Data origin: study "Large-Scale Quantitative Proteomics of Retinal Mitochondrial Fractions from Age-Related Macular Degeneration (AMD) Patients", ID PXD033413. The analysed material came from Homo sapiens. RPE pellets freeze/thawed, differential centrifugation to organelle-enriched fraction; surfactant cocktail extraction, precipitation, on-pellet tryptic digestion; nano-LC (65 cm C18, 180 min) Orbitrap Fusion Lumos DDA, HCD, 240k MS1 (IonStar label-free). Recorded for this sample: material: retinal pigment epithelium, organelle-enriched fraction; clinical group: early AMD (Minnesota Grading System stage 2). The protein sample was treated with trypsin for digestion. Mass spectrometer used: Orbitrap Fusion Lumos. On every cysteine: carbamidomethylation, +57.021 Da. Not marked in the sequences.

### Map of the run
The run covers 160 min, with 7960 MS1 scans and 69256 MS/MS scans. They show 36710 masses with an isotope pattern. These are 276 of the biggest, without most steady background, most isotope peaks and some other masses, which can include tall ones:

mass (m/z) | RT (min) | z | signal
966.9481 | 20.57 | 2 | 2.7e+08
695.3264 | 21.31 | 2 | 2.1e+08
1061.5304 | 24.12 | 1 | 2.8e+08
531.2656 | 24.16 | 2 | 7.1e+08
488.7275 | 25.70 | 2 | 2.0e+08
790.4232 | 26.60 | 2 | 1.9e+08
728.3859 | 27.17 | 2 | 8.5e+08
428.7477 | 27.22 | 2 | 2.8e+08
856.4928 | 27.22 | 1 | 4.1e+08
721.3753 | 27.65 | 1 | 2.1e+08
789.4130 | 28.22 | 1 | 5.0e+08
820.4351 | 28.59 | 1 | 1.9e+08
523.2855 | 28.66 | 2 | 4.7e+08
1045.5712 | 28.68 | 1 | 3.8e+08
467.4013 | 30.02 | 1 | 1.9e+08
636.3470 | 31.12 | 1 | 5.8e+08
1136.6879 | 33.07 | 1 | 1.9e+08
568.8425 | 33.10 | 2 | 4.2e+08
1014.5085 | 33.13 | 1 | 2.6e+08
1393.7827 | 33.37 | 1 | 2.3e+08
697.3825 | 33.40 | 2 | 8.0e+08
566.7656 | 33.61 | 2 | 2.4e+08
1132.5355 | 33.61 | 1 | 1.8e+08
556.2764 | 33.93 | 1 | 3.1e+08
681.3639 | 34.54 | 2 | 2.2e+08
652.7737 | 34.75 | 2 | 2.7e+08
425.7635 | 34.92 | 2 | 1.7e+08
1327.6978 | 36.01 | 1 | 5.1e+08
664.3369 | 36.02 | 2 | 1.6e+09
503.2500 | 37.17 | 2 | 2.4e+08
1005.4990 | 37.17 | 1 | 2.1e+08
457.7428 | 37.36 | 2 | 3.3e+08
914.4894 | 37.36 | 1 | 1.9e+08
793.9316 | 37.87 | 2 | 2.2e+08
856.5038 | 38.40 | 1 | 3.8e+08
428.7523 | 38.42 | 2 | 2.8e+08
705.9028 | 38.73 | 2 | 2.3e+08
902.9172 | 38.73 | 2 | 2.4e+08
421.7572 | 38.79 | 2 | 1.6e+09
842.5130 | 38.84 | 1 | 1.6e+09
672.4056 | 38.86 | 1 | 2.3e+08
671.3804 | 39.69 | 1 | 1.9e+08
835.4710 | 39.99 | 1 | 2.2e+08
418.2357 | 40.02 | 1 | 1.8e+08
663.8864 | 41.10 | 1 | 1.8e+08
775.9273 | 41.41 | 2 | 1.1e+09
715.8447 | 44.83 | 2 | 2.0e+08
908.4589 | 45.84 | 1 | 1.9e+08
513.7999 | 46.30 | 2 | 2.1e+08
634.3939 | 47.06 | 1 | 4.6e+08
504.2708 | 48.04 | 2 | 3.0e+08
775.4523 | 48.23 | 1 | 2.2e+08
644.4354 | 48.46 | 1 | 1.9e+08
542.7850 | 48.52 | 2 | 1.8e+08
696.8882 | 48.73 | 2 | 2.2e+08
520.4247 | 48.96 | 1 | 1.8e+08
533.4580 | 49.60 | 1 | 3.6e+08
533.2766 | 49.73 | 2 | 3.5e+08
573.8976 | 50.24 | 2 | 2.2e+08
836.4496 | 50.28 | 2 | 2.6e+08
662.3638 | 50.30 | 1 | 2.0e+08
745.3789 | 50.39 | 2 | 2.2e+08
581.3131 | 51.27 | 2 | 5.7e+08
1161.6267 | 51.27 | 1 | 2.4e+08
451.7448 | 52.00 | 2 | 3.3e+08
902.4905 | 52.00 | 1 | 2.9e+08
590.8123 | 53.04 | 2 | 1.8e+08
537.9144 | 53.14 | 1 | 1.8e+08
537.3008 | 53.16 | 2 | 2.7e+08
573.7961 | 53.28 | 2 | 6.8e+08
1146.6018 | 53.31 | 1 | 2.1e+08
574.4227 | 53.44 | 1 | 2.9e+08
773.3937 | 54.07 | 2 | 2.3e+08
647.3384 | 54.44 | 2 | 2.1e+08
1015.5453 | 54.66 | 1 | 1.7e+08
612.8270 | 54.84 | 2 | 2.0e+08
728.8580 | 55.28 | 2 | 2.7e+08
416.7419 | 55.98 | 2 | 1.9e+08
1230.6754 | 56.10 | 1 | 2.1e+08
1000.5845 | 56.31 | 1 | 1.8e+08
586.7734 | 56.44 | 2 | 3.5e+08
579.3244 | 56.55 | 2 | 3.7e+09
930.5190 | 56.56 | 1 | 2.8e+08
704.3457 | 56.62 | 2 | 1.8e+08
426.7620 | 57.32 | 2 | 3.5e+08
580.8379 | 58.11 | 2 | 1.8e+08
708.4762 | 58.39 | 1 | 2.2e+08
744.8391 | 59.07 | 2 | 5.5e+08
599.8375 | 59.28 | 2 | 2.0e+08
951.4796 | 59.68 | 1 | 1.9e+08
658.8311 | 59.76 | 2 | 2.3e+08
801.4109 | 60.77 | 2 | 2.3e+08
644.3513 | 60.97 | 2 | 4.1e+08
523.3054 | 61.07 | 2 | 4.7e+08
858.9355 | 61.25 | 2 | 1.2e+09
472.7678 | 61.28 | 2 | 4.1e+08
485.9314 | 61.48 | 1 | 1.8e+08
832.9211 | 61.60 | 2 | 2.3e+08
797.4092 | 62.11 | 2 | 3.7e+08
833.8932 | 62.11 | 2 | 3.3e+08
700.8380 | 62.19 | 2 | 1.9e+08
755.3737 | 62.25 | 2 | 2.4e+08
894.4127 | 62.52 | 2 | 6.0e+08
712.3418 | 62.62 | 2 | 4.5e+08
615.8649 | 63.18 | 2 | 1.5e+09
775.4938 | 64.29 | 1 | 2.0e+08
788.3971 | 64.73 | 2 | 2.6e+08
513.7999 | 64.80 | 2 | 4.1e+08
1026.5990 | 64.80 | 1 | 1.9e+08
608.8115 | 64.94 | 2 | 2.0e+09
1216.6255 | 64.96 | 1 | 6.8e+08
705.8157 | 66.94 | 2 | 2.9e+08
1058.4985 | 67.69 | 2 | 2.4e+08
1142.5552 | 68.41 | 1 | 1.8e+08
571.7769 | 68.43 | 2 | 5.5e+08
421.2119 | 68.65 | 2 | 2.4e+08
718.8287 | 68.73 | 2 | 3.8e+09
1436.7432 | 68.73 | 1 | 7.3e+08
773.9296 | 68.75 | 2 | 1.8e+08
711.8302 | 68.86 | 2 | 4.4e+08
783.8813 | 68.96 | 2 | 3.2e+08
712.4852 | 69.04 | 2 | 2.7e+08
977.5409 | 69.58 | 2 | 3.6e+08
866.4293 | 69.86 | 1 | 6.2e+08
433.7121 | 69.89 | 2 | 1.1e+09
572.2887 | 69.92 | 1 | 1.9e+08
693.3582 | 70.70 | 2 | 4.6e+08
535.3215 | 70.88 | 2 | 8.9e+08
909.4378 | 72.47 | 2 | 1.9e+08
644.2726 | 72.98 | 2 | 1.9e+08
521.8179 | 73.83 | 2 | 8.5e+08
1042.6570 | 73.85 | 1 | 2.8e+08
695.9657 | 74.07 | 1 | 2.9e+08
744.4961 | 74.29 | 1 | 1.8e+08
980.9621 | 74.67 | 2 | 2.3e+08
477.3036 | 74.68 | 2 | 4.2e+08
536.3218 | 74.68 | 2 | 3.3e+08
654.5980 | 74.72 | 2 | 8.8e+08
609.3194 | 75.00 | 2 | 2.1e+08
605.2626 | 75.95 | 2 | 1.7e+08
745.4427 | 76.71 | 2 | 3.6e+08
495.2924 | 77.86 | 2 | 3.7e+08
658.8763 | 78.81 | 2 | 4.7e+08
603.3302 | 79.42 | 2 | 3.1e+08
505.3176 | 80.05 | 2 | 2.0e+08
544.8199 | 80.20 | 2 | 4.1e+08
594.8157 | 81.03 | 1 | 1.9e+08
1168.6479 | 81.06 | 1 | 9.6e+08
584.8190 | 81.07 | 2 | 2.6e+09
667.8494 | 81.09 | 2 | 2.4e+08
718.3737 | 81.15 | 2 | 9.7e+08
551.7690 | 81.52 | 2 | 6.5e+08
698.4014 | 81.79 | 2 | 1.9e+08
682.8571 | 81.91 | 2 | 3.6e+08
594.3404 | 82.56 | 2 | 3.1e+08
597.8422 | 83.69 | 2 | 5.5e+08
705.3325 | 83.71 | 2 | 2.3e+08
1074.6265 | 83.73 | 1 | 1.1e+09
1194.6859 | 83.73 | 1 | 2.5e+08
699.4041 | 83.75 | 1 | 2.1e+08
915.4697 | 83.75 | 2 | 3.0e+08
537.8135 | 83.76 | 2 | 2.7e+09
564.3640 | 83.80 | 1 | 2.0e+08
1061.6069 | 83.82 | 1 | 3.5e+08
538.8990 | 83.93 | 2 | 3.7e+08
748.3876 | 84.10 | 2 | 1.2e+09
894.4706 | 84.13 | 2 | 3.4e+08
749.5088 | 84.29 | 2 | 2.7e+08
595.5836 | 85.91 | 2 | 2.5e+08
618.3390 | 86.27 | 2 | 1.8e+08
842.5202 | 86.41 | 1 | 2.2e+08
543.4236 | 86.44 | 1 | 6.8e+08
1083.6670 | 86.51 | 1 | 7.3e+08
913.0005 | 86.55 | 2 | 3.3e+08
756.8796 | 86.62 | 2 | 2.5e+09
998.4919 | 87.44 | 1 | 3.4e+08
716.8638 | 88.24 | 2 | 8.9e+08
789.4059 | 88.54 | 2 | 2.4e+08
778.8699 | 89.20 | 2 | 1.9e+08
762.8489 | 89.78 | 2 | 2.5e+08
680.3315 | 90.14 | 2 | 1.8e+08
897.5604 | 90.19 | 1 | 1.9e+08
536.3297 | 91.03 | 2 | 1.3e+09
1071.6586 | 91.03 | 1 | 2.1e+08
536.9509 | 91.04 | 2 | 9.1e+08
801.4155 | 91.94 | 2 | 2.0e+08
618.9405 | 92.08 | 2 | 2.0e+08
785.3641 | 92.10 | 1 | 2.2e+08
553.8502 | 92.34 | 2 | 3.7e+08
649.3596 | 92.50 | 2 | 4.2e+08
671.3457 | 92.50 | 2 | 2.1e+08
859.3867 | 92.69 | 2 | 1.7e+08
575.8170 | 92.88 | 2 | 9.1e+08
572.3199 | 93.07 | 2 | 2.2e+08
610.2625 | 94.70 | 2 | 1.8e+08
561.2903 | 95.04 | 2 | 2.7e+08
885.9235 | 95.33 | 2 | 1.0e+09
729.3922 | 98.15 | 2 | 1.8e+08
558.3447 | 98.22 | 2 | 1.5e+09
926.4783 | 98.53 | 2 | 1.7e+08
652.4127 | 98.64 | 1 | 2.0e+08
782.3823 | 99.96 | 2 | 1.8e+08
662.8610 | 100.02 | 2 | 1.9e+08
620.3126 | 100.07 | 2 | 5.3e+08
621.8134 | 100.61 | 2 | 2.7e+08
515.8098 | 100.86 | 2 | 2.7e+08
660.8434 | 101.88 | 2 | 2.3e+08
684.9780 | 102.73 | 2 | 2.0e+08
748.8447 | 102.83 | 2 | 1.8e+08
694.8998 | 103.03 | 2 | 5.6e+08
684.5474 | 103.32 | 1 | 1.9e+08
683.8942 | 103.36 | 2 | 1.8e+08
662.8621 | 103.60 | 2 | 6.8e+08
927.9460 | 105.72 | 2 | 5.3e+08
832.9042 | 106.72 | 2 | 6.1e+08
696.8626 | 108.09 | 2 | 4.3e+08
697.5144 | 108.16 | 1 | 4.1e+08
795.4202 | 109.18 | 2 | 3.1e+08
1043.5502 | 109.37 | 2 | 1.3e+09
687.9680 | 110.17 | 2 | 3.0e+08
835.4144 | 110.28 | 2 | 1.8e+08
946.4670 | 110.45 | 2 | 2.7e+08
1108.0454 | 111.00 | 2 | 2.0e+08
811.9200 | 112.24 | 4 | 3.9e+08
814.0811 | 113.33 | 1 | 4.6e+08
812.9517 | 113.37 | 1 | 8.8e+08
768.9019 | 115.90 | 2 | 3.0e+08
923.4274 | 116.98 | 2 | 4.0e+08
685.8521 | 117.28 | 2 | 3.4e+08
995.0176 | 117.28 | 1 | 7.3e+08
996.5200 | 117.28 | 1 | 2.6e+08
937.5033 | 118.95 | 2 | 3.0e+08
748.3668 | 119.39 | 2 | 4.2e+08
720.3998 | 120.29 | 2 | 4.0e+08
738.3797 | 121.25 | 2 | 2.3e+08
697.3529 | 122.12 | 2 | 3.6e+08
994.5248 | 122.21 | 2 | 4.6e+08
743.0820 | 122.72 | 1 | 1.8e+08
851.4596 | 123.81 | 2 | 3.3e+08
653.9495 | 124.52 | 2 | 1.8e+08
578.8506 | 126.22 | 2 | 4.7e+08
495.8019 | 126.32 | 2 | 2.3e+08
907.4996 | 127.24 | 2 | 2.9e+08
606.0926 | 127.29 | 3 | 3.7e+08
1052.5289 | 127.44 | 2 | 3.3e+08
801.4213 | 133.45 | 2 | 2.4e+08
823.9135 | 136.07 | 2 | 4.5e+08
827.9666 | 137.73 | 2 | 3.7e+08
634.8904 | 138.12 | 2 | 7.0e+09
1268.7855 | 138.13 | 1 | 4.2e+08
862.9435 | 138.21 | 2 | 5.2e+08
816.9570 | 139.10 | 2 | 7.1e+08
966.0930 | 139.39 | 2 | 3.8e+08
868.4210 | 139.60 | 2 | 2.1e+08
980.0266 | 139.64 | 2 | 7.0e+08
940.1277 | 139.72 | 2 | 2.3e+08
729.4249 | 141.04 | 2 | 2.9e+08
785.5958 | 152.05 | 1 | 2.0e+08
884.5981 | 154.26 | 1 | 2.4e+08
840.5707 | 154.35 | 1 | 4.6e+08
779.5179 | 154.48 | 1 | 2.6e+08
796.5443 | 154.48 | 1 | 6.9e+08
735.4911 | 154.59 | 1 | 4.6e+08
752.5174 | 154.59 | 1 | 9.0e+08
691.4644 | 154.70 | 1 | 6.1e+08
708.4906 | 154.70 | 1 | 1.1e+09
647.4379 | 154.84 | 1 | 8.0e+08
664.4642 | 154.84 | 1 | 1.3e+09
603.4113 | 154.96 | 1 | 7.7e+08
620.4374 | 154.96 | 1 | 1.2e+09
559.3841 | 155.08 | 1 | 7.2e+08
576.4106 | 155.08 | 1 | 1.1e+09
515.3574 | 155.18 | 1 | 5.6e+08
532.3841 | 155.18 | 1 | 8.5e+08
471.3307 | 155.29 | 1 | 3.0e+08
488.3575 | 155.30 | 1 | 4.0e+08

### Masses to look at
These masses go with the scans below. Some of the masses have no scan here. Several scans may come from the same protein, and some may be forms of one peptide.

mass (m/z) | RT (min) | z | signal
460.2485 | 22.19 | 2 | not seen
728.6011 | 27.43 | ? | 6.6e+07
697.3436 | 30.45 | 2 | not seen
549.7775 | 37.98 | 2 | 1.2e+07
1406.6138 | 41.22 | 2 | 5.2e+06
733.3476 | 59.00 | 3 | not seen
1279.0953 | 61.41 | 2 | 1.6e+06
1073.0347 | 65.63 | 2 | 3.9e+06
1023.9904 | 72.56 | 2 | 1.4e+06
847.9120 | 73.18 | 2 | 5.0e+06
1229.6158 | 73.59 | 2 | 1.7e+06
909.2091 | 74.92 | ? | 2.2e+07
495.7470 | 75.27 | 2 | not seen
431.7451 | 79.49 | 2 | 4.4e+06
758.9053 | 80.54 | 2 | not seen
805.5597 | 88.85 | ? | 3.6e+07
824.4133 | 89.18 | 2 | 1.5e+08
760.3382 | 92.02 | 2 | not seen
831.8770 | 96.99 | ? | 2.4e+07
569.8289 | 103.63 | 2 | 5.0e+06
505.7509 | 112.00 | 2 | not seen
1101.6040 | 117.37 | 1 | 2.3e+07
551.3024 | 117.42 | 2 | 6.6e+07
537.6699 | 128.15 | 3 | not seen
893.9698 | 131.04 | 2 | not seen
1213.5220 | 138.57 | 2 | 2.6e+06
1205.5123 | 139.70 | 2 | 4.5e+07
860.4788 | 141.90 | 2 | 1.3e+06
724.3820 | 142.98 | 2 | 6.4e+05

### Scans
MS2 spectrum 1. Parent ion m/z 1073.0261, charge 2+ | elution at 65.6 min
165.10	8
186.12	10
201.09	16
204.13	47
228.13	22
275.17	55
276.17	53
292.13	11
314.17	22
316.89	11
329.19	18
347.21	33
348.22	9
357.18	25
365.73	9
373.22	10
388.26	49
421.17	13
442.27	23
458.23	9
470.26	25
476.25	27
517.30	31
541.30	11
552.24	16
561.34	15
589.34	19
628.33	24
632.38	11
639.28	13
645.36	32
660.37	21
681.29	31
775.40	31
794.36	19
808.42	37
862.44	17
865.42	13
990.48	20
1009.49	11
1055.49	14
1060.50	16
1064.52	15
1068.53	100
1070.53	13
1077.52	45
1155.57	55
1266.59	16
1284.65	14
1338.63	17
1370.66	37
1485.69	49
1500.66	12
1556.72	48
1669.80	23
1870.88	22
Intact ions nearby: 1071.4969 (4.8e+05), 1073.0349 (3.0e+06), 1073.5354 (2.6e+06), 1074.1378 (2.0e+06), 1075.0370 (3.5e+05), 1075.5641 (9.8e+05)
What each peak is: {"y2 +GK": 204.13, "y3 +A": 275.17, "y4 +L": 388.26, "y5 +E": 517.30, "y6 +Q": 645.36, "y7 +Y": 808.42, "y9 +PY": 1068.53, "y10 +S": 1155.57, "y12 +SQ": 1370.66, "y13 +D": 1485.69, "y14 +A": 1556.72, "y15 +L": 1669.80, "b2 +FK": 276.17, "b3 +A": 347.21, "b4 +E": 476.25, "b5 +L": 589.34, "b6 +A": 660.37, "b7 +D": 775.40, "b8 +S": 862.44, "b9 +Q": 990.48, "b10 +S": 1077.52, "b16": 1870.88, "y2-H2O": 186.12, "y6-NH3": 628.33, "y11-NH3": 1266.59, "b3-H2O": 329.19, "b10-NH3": 1060.50, "a5": 561.34, "a6": 632.38, "p-NH3(2+)": 1064.52, "internal AE": 201.09, "internal YQ": 292.13, "internal AEL": 314.17, "internal YQE": 421.17, "internal KAEL": 442.27, "internal PYYQ": 552.24, "internal PYYQE": 681.29}
Best candidate: FKAELADSQSPYYQELAGK (confident, 99%)
Protein: Interphotoreceptor matrix proteoglycan 1 (IMPG1, Q17R60)

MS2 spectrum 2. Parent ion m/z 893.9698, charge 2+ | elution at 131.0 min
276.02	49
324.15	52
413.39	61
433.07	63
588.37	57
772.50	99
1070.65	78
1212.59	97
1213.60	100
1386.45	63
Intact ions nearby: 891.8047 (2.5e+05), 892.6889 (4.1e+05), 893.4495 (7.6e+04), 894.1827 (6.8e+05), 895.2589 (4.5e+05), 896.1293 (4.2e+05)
What each peak is: {"y6": 588.37, "y8 +AL": 772.50, "y11 +NAI": 1070.65}
Best candidate: QGICEENAIALLSAAVK (tentative, 60%)
Protein: RCC1 and BTB domain-containing protein 2 (RCBTB2, O95199), if the peptide is right

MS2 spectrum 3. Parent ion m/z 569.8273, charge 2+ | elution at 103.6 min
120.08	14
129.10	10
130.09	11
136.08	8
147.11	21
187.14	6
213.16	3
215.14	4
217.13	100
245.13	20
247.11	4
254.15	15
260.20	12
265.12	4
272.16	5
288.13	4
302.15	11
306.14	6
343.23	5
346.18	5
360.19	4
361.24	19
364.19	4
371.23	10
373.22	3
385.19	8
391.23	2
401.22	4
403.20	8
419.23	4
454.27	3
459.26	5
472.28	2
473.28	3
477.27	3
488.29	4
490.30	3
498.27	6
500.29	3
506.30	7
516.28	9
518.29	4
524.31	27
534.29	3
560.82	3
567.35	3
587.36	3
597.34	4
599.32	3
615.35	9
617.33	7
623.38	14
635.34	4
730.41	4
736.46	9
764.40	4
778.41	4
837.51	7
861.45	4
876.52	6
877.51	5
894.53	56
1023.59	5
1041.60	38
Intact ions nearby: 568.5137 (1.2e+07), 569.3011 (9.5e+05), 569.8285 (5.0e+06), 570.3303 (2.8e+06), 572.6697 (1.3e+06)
What each peak is: {"y1 +K": 147.11, "y2 +I": 260.20, "y3 +T": 361.24, "y4 +Y": 524.31, "y5 +V": 623.38, "y6 +L": 736.46, "y7 +T": 837.51, "y8 +G": 894.53, "y9 +F": 1041.60, "b2 +PF": 245.13, "b3 +G": 302.15, "b4 +T": 403.20, "b5 +L": 516.28, "b6 +V": 615.35, "b7 +Y": 778.41, "y1-H2O": 129.10, "y1-NH3": 130.09, "y3-H2O": 343.23, "y4-H2O": 506.30, "y8-H2O": 876.52, "y8-NH3": 877.51, "y9-H2O": 1023.59, "b4-H2O": 385.19, "b5-H2O": 498.27, "b6-H2O": 597.34, "b8-H2O": 861.45, "a2": 217.13, "a5": 488.29, "a6": 587.36, "p-H2O(2+)": 560.82, "internal TL-CO": 187.14, "internal LV": 213.16, "internal TL": 215.14, "internal YT-H2O": 247.11, "internal GTL-H2O": 254.15, "internal YT": 265.12, "internal GTL": 272.16, "internal FGT-H2O": 288.13, "internal FGT": 306.14, "internal VYT-H2O": 346.18, "internal VYT": 364.19, "internal GTLV": 371.23, "internal FGTL": 419.23, "internal TLVY": 477.27, "imm F": 120.08, "imm Y": 136.08}
Best candidate: PFGTLVYTIK (confident, 99%)
Protein: Metalloproteinase inhibitor 3 (TIMP3, P35625)

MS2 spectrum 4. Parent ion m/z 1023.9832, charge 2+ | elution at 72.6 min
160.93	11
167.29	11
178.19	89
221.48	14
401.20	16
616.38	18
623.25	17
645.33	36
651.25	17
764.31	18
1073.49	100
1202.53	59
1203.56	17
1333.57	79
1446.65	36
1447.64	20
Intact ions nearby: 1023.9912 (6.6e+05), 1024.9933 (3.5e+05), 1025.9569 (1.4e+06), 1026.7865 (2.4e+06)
What each peak is: {"y6": 645.33, "y10": 1073.49, "y11 +E": 1202.53, "y12 +M": 1333.57, "y13 +L": 1446.65, "internal SEAL": 401.20}
Best candidate: TVSEALLMEPTDDGNTTPR (fairly confident, 90%)
Protein: SPARC-like protein 1 (SPARCL1, Q14515)

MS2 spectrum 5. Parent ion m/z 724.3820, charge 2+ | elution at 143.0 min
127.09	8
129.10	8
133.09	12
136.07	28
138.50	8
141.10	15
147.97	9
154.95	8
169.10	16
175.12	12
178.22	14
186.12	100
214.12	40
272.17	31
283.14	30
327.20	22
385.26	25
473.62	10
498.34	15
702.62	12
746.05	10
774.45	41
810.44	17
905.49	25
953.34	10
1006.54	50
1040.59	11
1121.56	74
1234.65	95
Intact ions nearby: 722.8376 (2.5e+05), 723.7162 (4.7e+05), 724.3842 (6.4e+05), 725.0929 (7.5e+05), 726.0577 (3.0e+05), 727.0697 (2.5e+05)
What each peak is: {"y1 +R": 175.12, "y2 +P": 272.17, "y3 +L": 385.26, "y4 +L": 498.34, "y6 +FE": 774.45, "y7 +M": 905.49, "y8 +T": 1006.54, "y9 +D": 1121.56, "y10 +L": 1234.65, "b2 +NV": 214.12, "b3 +L": 327.20, "a2": 186.12}
Best candidate: NVLDTMFELLPR (confident, 99%)
Protein: Two pore channel protein 1 (TPCN1, Q9ULQ1)

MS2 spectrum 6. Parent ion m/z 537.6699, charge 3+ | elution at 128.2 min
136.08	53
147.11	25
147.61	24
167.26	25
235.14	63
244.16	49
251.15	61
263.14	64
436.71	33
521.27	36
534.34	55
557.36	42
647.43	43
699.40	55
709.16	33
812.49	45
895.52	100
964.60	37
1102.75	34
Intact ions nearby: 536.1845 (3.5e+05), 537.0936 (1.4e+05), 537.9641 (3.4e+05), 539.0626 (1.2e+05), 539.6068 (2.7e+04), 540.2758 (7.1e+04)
What each peak is: no assignments
Best candidate: unassigned

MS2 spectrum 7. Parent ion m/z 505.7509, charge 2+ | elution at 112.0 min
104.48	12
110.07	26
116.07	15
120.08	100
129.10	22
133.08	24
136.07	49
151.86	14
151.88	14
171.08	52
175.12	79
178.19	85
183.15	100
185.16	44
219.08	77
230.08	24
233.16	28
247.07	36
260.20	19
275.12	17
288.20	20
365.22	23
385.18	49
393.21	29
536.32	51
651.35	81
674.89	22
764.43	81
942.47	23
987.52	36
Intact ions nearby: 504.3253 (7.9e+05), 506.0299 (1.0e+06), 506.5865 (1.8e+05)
What each peak is: {"y1 +R": 175.12, "y4 +IFT": 536.32, "y5 +D": 651.35, "y6 +L": 764.43, "b2 +DM": 247.07, "a2": 219.08, "imm F": 120.08}
Best candidate: DMLDIFTR (confident, 99%)
Protein: Signal peptide peptidase-like 2B (SPPL2B, Q8TCT7)

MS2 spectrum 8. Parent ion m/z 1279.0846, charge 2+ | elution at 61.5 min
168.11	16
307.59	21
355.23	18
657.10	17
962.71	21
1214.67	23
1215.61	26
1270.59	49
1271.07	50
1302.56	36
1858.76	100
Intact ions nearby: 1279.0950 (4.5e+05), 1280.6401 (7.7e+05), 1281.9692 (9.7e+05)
What each peak is: {"y11": 1302.56, "y16": 1858.76, "b3 +QLI": 355.23, "p-NH3(2+)": 1270.59}
Best candidate: QLISEKPSQEDGNTTEEFDSFR (tentative, 60%)
Protein: Guided entry of tail-anchored proteins factor CAMLG (CAMLG, P49069), if the peptide is right

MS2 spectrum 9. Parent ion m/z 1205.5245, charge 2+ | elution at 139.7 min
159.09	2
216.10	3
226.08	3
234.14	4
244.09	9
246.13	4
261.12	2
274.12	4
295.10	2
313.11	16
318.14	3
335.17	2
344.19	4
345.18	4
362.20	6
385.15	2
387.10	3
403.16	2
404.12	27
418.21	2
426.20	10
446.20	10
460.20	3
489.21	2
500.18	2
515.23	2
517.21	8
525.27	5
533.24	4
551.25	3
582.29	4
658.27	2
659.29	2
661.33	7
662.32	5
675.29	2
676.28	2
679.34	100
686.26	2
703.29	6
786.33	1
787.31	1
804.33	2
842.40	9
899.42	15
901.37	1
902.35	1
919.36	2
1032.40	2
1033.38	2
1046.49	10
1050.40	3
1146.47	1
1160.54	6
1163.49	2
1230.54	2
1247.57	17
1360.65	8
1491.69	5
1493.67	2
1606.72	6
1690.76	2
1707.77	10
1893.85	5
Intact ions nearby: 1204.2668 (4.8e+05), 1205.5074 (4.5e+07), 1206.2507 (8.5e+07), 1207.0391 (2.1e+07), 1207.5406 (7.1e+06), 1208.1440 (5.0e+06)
What each peak is: {"y2 +SK": 234.14, "y3 +Q": 362.20, "y4 +Y": 525.27, "y5 +G": 582.29, "y6 +P": 679.34, "y7 +Y": 842.40, "y8 +G": 899.42, "y9 +F": 1046.49, "y10 +N": 1160.54, "y11 +S": 1247.57, "y12 +L": 1360.65, "y13 +M": 1491.69, "y14 +D": 1606.72, "y15 +T": 1707.77, "y16 +W": 1893.85, "b2 +NE": 244.09, "b3 +C": 404.12, "b4 +L": 517.21, "b5 +W": 703.29, "b6 +T": 804.33, "b7 +D": 919.36, "b8 +M": 1050.40, "b9 +L": 1163.49, "y3-H2O": 344.19, "y3-NH3": 345.18, "y6-H2O": 661.33, "y11-NH3": 1230.54, "b2-H2O": 226.08, "b3-NH3": 387.10, "b4-NH3": 500.18, "b5-NH3": 686.26, "b6-H2O": 786.33, "b6-NH3": 787.31, "b8-H2O": 1032.40, "b9-NH3": 1146.47, "a2": 216.10, "a4": 489.21, "a5": 675.29, "internal CL-CO": 246.13, "internal CL": 274.12, "internal GYP": 318.14, "internal ECL-H2O": 385.15, "internal ECL": 403.16, "internal MLSN": 446.20, "internal CLW": 460.20, "internal PGYQS": 533.24, "imm W": 159.09}
Best candidate: NECLWTDMLSNFGYPGYQSK (confident, 99%)
Protein: Metalloproteinase inhibitor 3 (TIMP3, P35625)

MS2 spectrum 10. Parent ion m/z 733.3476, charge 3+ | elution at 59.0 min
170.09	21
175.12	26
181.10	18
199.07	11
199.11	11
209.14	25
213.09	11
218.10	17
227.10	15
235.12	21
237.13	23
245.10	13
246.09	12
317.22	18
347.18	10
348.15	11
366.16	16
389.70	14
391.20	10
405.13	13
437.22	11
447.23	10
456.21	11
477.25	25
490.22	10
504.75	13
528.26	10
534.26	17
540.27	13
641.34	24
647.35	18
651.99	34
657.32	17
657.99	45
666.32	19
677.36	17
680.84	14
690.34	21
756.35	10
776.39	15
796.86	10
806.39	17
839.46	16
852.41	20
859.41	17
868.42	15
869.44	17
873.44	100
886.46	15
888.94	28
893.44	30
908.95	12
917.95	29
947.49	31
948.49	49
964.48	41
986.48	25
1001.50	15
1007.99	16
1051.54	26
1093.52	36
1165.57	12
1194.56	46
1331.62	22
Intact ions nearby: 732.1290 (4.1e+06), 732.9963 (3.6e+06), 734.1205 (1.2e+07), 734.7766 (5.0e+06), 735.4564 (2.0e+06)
What each peak is: no assignments
Best candidate: unknown

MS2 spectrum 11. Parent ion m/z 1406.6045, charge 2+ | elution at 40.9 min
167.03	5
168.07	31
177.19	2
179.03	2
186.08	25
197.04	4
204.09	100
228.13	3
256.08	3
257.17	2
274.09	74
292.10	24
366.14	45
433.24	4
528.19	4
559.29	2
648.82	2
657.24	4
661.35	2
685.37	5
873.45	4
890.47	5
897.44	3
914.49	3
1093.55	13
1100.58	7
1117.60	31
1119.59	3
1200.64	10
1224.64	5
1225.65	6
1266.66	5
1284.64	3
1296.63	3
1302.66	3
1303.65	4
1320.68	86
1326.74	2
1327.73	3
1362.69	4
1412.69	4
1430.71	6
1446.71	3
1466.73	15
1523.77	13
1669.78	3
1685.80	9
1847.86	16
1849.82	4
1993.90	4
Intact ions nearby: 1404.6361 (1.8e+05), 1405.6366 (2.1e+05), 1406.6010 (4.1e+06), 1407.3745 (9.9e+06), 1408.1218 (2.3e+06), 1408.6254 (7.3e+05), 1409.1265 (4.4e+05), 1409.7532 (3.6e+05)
What each peak is: {"y4": 433.24, "y8": 890.47, "b2 +VQ": 228.13, "b6": 685.37, "b8 +TQ": 914.49, "y8-NH3": 873.45, "b8-NH3": 897.44, "HexNAc-2H2O": 168.07, "HexNAc-H2O": 186.08, "HexNAc": 204.09, "NeuAc-H2O": 274.09, "NeuAc": 292.10, "HexHexNAc": 366.14, "Hex2HexNAc": 528.19, "HexHexNAcNeuAc": 657.24, "Y0": 1117.60, "Y1": 1320.68, "Y1+Fuc": 1466.73, "Y2": 1523.77, "Y3": 1685.80, "Y4": 1847.86, "internal PFNVT": 559.29}
Best candidate: VQPFN[Glycan:HexNAc3Hex4Fuc1NeuAc1]VTQGK (fairly confident, 90%)
Protein: Lysosome-associated membrane glycoprotein 2 (LAMP2, P13473)

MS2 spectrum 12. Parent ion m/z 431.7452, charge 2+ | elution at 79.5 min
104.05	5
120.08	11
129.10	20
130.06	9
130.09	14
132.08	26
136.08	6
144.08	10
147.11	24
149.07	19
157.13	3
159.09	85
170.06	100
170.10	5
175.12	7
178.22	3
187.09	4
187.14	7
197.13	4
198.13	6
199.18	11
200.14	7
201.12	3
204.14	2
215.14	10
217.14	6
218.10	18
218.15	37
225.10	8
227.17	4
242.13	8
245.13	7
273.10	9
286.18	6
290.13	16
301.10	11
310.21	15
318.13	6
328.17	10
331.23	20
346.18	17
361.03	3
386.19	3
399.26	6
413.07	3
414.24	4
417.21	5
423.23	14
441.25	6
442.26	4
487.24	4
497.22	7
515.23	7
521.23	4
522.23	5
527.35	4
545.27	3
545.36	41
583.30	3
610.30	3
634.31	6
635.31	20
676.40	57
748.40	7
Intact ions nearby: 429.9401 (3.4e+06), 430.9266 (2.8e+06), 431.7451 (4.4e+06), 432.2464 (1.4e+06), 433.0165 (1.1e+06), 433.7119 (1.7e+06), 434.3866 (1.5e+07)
What each peak is: {"y1 +K": 147.11, "y2 +A": 218.15, "y3 +L": 331.23, "y5 +LT": 545.36, "y6 +M": 676.40, "b2 +WM": 318.13, "y1-H2O": 129.10, "y1-NH3": 130.09, "y2-H2O": 200.14, "y2-NH3": 201.12, "y5-H2O": 527.35, "a2": 290.13, "p-NH3(2+)": 423.23, "internal TLA": 286.18, "internal MLT-H2O": 328.17, "internal MLT": 346.18, "internal LTLA": 399.26, "imm M": 104.05, "imm W": 159.09}
Best candidate: WMLTLAK (confident, 99%)
Protein: 2',3'-cyclic-nucleotide 3'-phosphodiesterase (CNP, P09543)

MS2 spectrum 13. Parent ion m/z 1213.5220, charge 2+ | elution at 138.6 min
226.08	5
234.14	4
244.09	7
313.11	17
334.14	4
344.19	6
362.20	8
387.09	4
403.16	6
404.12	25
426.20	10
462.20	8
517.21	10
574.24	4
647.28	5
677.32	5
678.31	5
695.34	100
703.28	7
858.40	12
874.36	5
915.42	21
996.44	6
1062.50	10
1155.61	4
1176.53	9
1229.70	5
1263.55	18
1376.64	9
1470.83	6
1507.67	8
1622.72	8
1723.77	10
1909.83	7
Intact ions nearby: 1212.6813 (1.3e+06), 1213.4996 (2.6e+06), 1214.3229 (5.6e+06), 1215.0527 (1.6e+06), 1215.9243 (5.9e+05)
Relative to scan 9, this peptide measures about 15.99 Da heavier. The peaks in common include scan 9's b2, b3, b4, b5, y2 and y3. Shifted by that mass: scan 9's y6 to 695.34, y7 to 858.40, y8 to 915.42, y9 to 1062.50, y10 to 1176.53.
What each peak is: {"y2 +SK": 234.14, "y3 +Q": 362.20, "y6 +P[Oxidation]GY": 695.34, "y7 +Y": 858.40, "y8 +G": 915.42, "y9 +F": 1062.50, "y10 +N": 1176.53, "y11 +S": 1263.55, "y12 +L": 1376.64, "y13 +M": 1507.67, "y14 +D": 1622.72, "y15 +T": 1723.77, "y16 +W": 1909.83, "b2 +NE": 244.09, "b3 +C": 404.12, "b4 +L": 517.21, "b5 +W": 703.28, "y3-H2O": 344.19, "y6-H2O": 677.32, "y6-NH3": 678.31, "b2-H2O": 226.08, "b3-NH3": 387.09, "internal GYP[Oxidation]": 334.14, "internal WTD": 403.16, "internal P[Oxidation]GYQ": 462.20}
Best candidate: NECLWTDMLSNFGYP[Oxidation]GYQSK (confident, 99%)
Protein: Metalloproteinase inhibitor 3 (TIMP3, P35625)

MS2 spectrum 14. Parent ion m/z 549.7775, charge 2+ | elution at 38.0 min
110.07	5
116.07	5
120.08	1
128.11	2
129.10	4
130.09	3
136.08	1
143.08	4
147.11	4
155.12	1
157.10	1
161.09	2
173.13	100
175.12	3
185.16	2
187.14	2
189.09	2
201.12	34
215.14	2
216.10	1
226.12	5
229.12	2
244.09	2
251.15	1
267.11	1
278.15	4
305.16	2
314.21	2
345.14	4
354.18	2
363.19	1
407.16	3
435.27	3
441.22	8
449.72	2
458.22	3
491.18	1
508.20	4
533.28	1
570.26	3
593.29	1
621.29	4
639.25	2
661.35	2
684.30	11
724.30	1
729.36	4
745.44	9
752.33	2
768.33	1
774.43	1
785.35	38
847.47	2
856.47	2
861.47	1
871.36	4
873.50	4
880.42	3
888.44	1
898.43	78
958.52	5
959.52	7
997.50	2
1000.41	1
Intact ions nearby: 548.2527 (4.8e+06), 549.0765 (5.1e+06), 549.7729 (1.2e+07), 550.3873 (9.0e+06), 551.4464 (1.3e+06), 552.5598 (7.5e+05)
What each peak is: {"y1 +K": 147.11, "y2 +M": 278.15, "y3 +Y": 441.22, "y4 +E": 570.26, "y5 +N": 684.30, "y6 +T": 785.35, "y7 +I": 898.43, "y7(2+)": 449.72, "y8 +V": 997.50, "b2 +TV": 201.12, "b3 +I": 314.21, "y1-H2O": 129.10, "y1-NH3": 130.09, "y6-NH3": 768.33, "y7-H2O": 880.42, "a2": 173.13, "internal IT-CO": 187.14, "internal IT": 215.14, "internal TN": 216.10, "internal NE": 244.09, "internal TNE": 345.14, "internal NEY": 407.16, "internal ITNE": 458.22, "internal TNEY": 508.20, "imm Y": 136.08}
Best candidate: TVITNEYMK (confident, 99%)
Protein: Phosphatidylinositol transfer protein alpha isoform (PITPNA, Q00169)
Probable co-eluting peptide: STTMEHPSLGQLSEK, charge 3, m/z 548.93; its peaks: b2 189.09, y6 661.35, y7 774.43, y8 861.47, b8 871.36, y9 958.52

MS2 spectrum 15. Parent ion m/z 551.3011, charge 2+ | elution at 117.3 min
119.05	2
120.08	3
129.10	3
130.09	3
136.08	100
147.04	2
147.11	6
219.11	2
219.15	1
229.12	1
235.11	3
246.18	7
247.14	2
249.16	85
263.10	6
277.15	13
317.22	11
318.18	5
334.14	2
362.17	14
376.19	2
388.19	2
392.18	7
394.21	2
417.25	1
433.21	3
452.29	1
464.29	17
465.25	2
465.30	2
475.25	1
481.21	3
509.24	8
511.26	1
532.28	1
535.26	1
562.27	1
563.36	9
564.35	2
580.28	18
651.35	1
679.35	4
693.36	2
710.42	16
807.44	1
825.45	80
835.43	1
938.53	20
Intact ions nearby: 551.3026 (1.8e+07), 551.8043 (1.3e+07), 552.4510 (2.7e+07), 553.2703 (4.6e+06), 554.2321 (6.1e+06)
What each peak is: {"y1 +K": 147.11, "y2 +V": 246.18, "y3 +A": 317.22, "y4 +F": 464.29, "y5 +V": 563.36, "y6 +F": 710.42, "y7 +D": 825.45, "y8 +L": 938.53, "b2 +YL": 277.15, "b3 +D": 392.18, "y1-H2O": 129.10, "y1-NH3": 130.09, "y7-H2O": 807.44, "a2": 249.16, "internal FA": 219.11, "internal FV-CO": 219.15, "internal LD": 229.12, "internal DF-CO": 235.11, "internal FV": 247.14, "internal DF": 263.10, "internal VFA": 318.18, "internal DFV": 362.17, "internal LDF": 376.19, "internal FVF": 394.21, "internal VFAV": 417.25, "internal FVFA": 465.25, "internal LDFV": 475.25, "internal DFVF": 509.24, "imm F": 120.08, "imm Y": 136.08}
Best candidate: YLDFVFAVK (confident, 99%)
Protein: Lysosome-associated membrane glycoprotein 2 (LAMP2, P13473)

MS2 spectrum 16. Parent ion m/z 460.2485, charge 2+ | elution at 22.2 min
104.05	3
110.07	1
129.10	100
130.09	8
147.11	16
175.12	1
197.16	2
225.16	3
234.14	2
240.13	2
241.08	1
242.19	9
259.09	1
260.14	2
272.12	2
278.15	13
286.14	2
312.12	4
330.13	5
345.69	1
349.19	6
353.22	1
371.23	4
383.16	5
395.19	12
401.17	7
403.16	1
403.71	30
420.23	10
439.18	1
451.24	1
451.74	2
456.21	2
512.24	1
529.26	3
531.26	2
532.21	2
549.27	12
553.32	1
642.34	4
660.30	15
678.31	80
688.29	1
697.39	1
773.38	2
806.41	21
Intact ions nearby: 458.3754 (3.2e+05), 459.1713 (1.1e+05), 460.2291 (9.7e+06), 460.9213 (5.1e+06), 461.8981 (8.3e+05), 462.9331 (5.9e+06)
What each peak is: {"y1 +K": 147.11, "y2 +M": 278.15, "y3 +A": 349.19, "y4 +A": 420.23, "y5 +E": 549.27, "y6 +E": 678.31, "y7 +K": 806.41, "y7(2+)": 403.71, "b2 +LK": 242.19, "b3 +E": 371.23, "b6 +EAA": 642.34, "b7 +M": 773.38, "y1-H2O": 129.10, "y1-NH3": 130.09, "y2-H2O": 260.14, "y5-H2O": 531.26, "y6-H2O": 660.30, "y7-NH3(2+)": 395.19, "b2-NH3": 225.16, "b3-H2O": 353.22, "p-H2O(2+)": 451.24, "p-NH3(2+)": 451.74, "internal EE-H2O": 241.08, "internal EE": 259.09, "internal EAA": 272.12, "internal EEA-H2O": 312.12, "internal EEA": 330.13, "internal EEAA": 401.17, "internal EAAM": 403.16, "imm M": 104.05}
Best candidate: LKEEAAMK (confident, 99%)
Protein: Protein FAM162A (FAM162A, Q96A26)

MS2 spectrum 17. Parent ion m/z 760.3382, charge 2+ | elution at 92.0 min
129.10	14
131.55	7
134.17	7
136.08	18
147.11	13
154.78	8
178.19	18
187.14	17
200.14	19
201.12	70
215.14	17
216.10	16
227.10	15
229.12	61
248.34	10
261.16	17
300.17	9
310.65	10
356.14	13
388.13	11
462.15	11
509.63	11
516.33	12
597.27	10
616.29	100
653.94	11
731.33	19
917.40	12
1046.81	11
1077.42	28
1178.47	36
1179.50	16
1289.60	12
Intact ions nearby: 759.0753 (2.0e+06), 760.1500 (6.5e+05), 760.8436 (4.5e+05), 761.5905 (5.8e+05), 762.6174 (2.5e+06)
What each peak is: {"y1 +K": 147.11, "y2 +N": 261.16, "y5 +PEE": 616.29, "y6 +D": 731.33, "y7 +W": 917.40, "y8 +C": 1077.42, "y9 +T": 1178.47, "b2 +DL": 229.12, "y1-H2O": 129.10, "a2": 201.12, "internal LT-CO": 187.14, "internal LT": 215.14, "internal PE": 227.10, "internal PEE": 356.14, "internal CWD": 462.15}
Best candidate: DLLTCWDPEENK (confident, 99%)
Protein: HLA class II histocompatibility antigen, DM beta chain (HLA-DMB, P28068)

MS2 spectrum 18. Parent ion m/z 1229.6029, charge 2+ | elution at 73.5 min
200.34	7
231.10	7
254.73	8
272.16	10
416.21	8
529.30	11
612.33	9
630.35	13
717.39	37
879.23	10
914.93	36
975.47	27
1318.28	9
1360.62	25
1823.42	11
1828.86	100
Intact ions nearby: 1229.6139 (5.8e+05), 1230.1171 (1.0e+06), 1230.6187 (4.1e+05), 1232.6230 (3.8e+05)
What each peak is: {"y7": 717.39, "y9 +EE": 975.47, "y13": 1360.62, "y19": 1828.86, "y19(2+)": 914.93, "b3 +TAV": 272.16, "b5 +SG": 416.21, "b6 +L": 529.30, "b7 +T": 630.35, "b7-H2O": 612.33}
Best candidate: TAVSGLTPGSGGLGNVDEEPTSVTGR (fairly confident, 90%)
Protein: Bridge-like lipid transfer protein family member 1 (BLTP1, Q2LD37)

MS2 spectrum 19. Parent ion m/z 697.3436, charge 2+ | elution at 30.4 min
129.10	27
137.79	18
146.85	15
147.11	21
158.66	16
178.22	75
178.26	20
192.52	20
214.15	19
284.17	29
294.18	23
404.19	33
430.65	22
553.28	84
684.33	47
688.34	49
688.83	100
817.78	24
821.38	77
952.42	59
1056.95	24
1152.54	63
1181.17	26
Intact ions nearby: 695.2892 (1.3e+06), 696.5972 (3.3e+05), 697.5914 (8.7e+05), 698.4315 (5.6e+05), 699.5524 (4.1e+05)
What each peak is: {"y5": 553.28, "y6 +M": 684.33, "y7 +H": 821.38, "y8 +M": 952.42, "y10 +TV": 1152.54, "a2": 214.15, "p-H2O(2+)": 688.34, "p-NH3(2+)": 688.83}
Best candidate: QLTVMHMPGHSR (fairly confident, 90%)
Protein: Acyl-coenzyme A thioesterase MBLAC2 (MBLAC2, Q68D91)

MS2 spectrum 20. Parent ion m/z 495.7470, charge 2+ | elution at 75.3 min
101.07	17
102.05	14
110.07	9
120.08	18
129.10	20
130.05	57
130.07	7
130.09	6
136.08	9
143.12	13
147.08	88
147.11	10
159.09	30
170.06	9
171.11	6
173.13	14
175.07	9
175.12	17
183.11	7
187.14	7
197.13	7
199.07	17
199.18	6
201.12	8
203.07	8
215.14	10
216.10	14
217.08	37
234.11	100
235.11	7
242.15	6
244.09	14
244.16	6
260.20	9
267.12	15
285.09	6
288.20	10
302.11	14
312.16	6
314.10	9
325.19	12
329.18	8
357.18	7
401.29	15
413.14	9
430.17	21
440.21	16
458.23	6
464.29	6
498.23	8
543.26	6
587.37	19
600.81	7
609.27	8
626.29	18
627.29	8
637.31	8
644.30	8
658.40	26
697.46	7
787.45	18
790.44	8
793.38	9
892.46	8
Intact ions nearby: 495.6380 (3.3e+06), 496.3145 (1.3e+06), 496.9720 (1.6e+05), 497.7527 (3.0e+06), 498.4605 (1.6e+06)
What each peak is: {"y1 +Q": 147.08, "y2 +S": 234.11, "b2 +WD": 302.11, "b3 +Q": 430.17, "b4 +L": 543.26, "b5 +T": 644.30, "y1-NH3": 130.05, "y2-H2O": 216.10, "y2-NH3": 217.08, "y3-H2O": 329.18, "b3-NH3": 413.14, "b5-H2O": 626.29, "internal LS-CO": 173.13, "internal LS-H2O": 183.11, "internal LT-CO": 187.14, "internal LT-H2O": 197.13, "internal LS": 201.12, "internal LT": 215.14, "internal QL": 242.15, "internal DQ": 244.09, "internal DQL": 357.18, "internal DQLT": 458.23, "imm Q": 101.07, "imm W": 159.09}
Best candidate: WDQLTLSQ (confident, 99%)
Protein: Metalloproteinase inhibitor 3 (TIMP3, P35625)

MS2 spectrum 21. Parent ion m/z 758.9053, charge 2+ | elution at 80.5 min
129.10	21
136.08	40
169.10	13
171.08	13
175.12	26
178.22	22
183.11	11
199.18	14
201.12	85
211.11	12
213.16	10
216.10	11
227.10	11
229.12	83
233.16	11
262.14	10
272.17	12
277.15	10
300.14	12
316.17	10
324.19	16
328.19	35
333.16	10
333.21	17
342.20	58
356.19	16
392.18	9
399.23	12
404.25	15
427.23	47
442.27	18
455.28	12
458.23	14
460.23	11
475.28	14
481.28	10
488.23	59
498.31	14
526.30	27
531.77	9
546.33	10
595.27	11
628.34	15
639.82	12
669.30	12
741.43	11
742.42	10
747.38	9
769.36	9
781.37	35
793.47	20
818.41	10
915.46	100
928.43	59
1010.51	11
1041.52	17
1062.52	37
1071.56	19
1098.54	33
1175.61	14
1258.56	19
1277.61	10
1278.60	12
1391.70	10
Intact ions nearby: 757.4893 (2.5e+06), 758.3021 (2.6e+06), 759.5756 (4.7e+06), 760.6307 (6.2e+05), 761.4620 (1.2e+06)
What each peak is: {"y2 +DK": 262.14, "y4 +PE": 488.23, "y6 +MK": 747.38, "y7 +A": 818.41, "y8 +P": 915.46, "y8(2+)": 458.23, "y9 +F": 1062.52, "y9(2+)": 531.77, "y10 +L": 1175.61, "b2 +EV": 229.12, "b3 +L": 342.20, "b4 +L": 455.28, "b11(2+)": 628.34, "y1-H2O": 129.10, "b2-H2O": 211.11, "b3-H2O": 324.19, "a2": 201.12, "internal PAM": 300.14, "internal FPA": 316.17}
Best candidate: EVLLFPAMKPEDK (confident, 99%)
Protein: Lysine--tRNA ligase (KARS1, Q15046)

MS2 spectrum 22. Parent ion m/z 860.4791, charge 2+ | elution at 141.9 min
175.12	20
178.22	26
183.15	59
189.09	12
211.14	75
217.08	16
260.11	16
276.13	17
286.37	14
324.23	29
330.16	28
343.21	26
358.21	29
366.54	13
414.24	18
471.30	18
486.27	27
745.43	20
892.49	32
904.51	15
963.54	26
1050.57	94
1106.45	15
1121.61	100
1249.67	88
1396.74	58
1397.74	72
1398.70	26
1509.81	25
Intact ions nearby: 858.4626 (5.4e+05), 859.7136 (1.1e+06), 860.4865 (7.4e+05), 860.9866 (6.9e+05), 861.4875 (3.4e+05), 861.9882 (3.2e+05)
What each peak is: {"y1 +R": 175.12, "y3 +PA": 343.21, "y4 +A": 414.24, "y7 +AFL": 745.43, "y8 +F": 892.49, "y9 +A": 963.54, "y10 +S": 1050.57, "y11 +A": 1121.61, "y12 +Q": 1249.67, "y13 +F": 1396.74, "y14 +L": 1509.81, "b2 +LP": 211.14, "b3 +L": 324.23, "b4 +F": 471.30, "a2": 183.15, "internal FQ": 276.13, "internal PLF": 358.21, "internal PLFQ": 486.27, "y13 13C": 1397.74}
Best candidate: LPLFQASAFAFLAPAR (confident, 99%)
Protein: Solute carrier family 23 member 2 (SLC23A2, Q9UGH3)

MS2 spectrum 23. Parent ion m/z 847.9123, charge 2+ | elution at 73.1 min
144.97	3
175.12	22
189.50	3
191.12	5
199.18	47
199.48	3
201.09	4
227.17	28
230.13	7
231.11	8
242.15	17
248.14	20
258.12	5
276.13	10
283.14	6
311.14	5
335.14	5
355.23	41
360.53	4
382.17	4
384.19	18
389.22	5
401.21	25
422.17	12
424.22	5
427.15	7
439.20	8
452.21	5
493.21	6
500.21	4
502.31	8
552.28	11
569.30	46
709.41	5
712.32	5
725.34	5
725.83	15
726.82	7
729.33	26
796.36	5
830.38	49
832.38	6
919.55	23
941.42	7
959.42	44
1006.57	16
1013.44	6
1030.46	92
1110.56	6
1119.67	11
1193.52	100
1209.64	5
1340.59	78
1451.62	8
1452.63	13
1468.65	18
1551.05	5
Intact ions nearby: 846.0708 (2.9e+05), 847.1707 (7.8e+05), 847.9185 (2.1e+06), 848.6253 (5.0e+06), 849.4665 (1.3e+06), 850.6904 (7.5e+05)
What each peak is: {"y1 +R": 175.12, "y3 +PE": 401.21, "y5 +PA": 569.30, "y6 +C": 729.33, "y7 +T": 830.38, "y8 +E": 959.42, "y9 +A": 1030.46, "y10 +Y": 1193.52, "y11 +F": 1340.59, "y12 +Q": 1468.65, "b2 +LL": 227.17, "b3 +Q": 355.23, "b4 +F": 502.31, "y3-NH3": 384.19, "y5-NH3": 552.28, "y8-H2O": 941.42, "y9-NH3": 1013.44, "y12-NH3": 1451.62, "y12-H2O(2+)": 725.83, "a2": 199.18, "internal AE": 201.09, "internal LQ": 242.15, "internal QF-CO": 248.14, "internal QF": 276.13, "internal FY-CO": 283.14, "internal FY": 311.14, "internal LQF": 389.22, "internal QFY": 439.20, "y12-NH3 13C": 1452.63}
Best candidate: LLQFYAETCPAPER (confident, 99%)
Protein: Unconventional myosin-Ic (MYO1C, O00159)

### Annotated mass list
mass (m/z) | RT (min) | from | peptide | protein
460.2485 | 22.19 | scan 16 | LKEEAAMK | FAM162A
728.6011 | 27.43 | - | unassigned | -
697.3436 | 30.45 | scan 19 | QLTVMHMPGHSR | MBLAC2
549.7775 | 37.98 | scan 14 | TVITNEYMK | PITPNA
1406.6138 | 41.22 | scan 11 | VQPFN[Glycan:HexNAc3Hex4Fuc1NeuAc1]VTQGK | LAMP2
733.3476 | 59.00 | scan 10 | unassigned | -
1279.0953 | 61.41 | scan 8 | QLISEKPSQEDGNTTEEFDSFR (uncertain) | CAMLG, if the peptide is right
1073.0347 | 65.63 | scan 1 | FKAELADSQSPYYQELAGK | IMPG1
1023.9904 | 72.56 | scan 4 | TVSEALLMEPTDDGNTTPR | SPARCL1
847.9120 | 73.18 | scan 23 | LLQFYAETCPAPER | MYO1C
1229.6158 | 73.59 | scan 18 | TAVSGLTPGSGGLGNVDEEPTSVTGR | BLTP1
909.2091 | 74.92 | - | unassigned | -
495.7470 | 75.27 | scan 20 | WDQLTLSQ | TIMP3
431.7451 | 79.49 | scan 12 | WMLTLAK | CNP
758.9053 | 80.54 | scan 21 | EVLLFPAMKPEDK | KARS1
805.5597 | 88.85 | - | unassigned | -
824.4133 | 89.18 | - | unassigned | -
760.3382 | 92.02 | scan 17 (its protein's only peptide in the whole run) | DLLTCWDPEENK | HLA-DMB (rests on one peptide)
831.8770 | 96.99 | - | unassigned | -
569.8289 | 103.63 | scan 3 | PFGTLVYTIK | TIMP3
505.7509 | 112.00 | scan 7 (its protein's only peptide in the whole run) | DMLDIFTR | SPPL2B (rests on one peptide)
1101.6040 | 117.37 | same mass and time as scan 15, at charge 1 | YLDFVFAVK | LAMP2
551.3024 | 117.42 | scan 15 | YLDFVFAVK | LAMP2
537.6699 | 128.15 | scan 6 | unassigned | -
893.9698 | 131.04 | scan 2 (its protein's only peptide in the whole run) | QGICEENAIALLSAAVK (uncertain) | RCBTB2, if the peptide is right (rests on one peptide)
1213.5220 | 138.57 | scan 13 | NECLWTDMLSNFGYP[Oxidation]GYQSK | TIMP3
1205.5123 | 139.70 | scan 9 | NECLWTDMLSNFGYPGYQSK | TIMP3
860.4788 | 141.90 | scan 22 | LPLFQASAFAFLAPAR | SLC23A2
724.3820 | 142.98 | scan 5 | NVLDTMFELLPR | TPCN1

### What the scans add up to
- Scans 3, 9, 13 and 20: 3 peptides of Metalloproteinase inhibitor 3 (TIMP3, P35625). These scans cover residues 56-65, 124-131 and 161-180 of its 211 residues.
- Scans 11 and 15: 2 peptides of Lysosome-associated membrane glycoprotein 2 (LAMP2, P13473). These scans cover residues 281-289 and 352-361 of its 410 residues.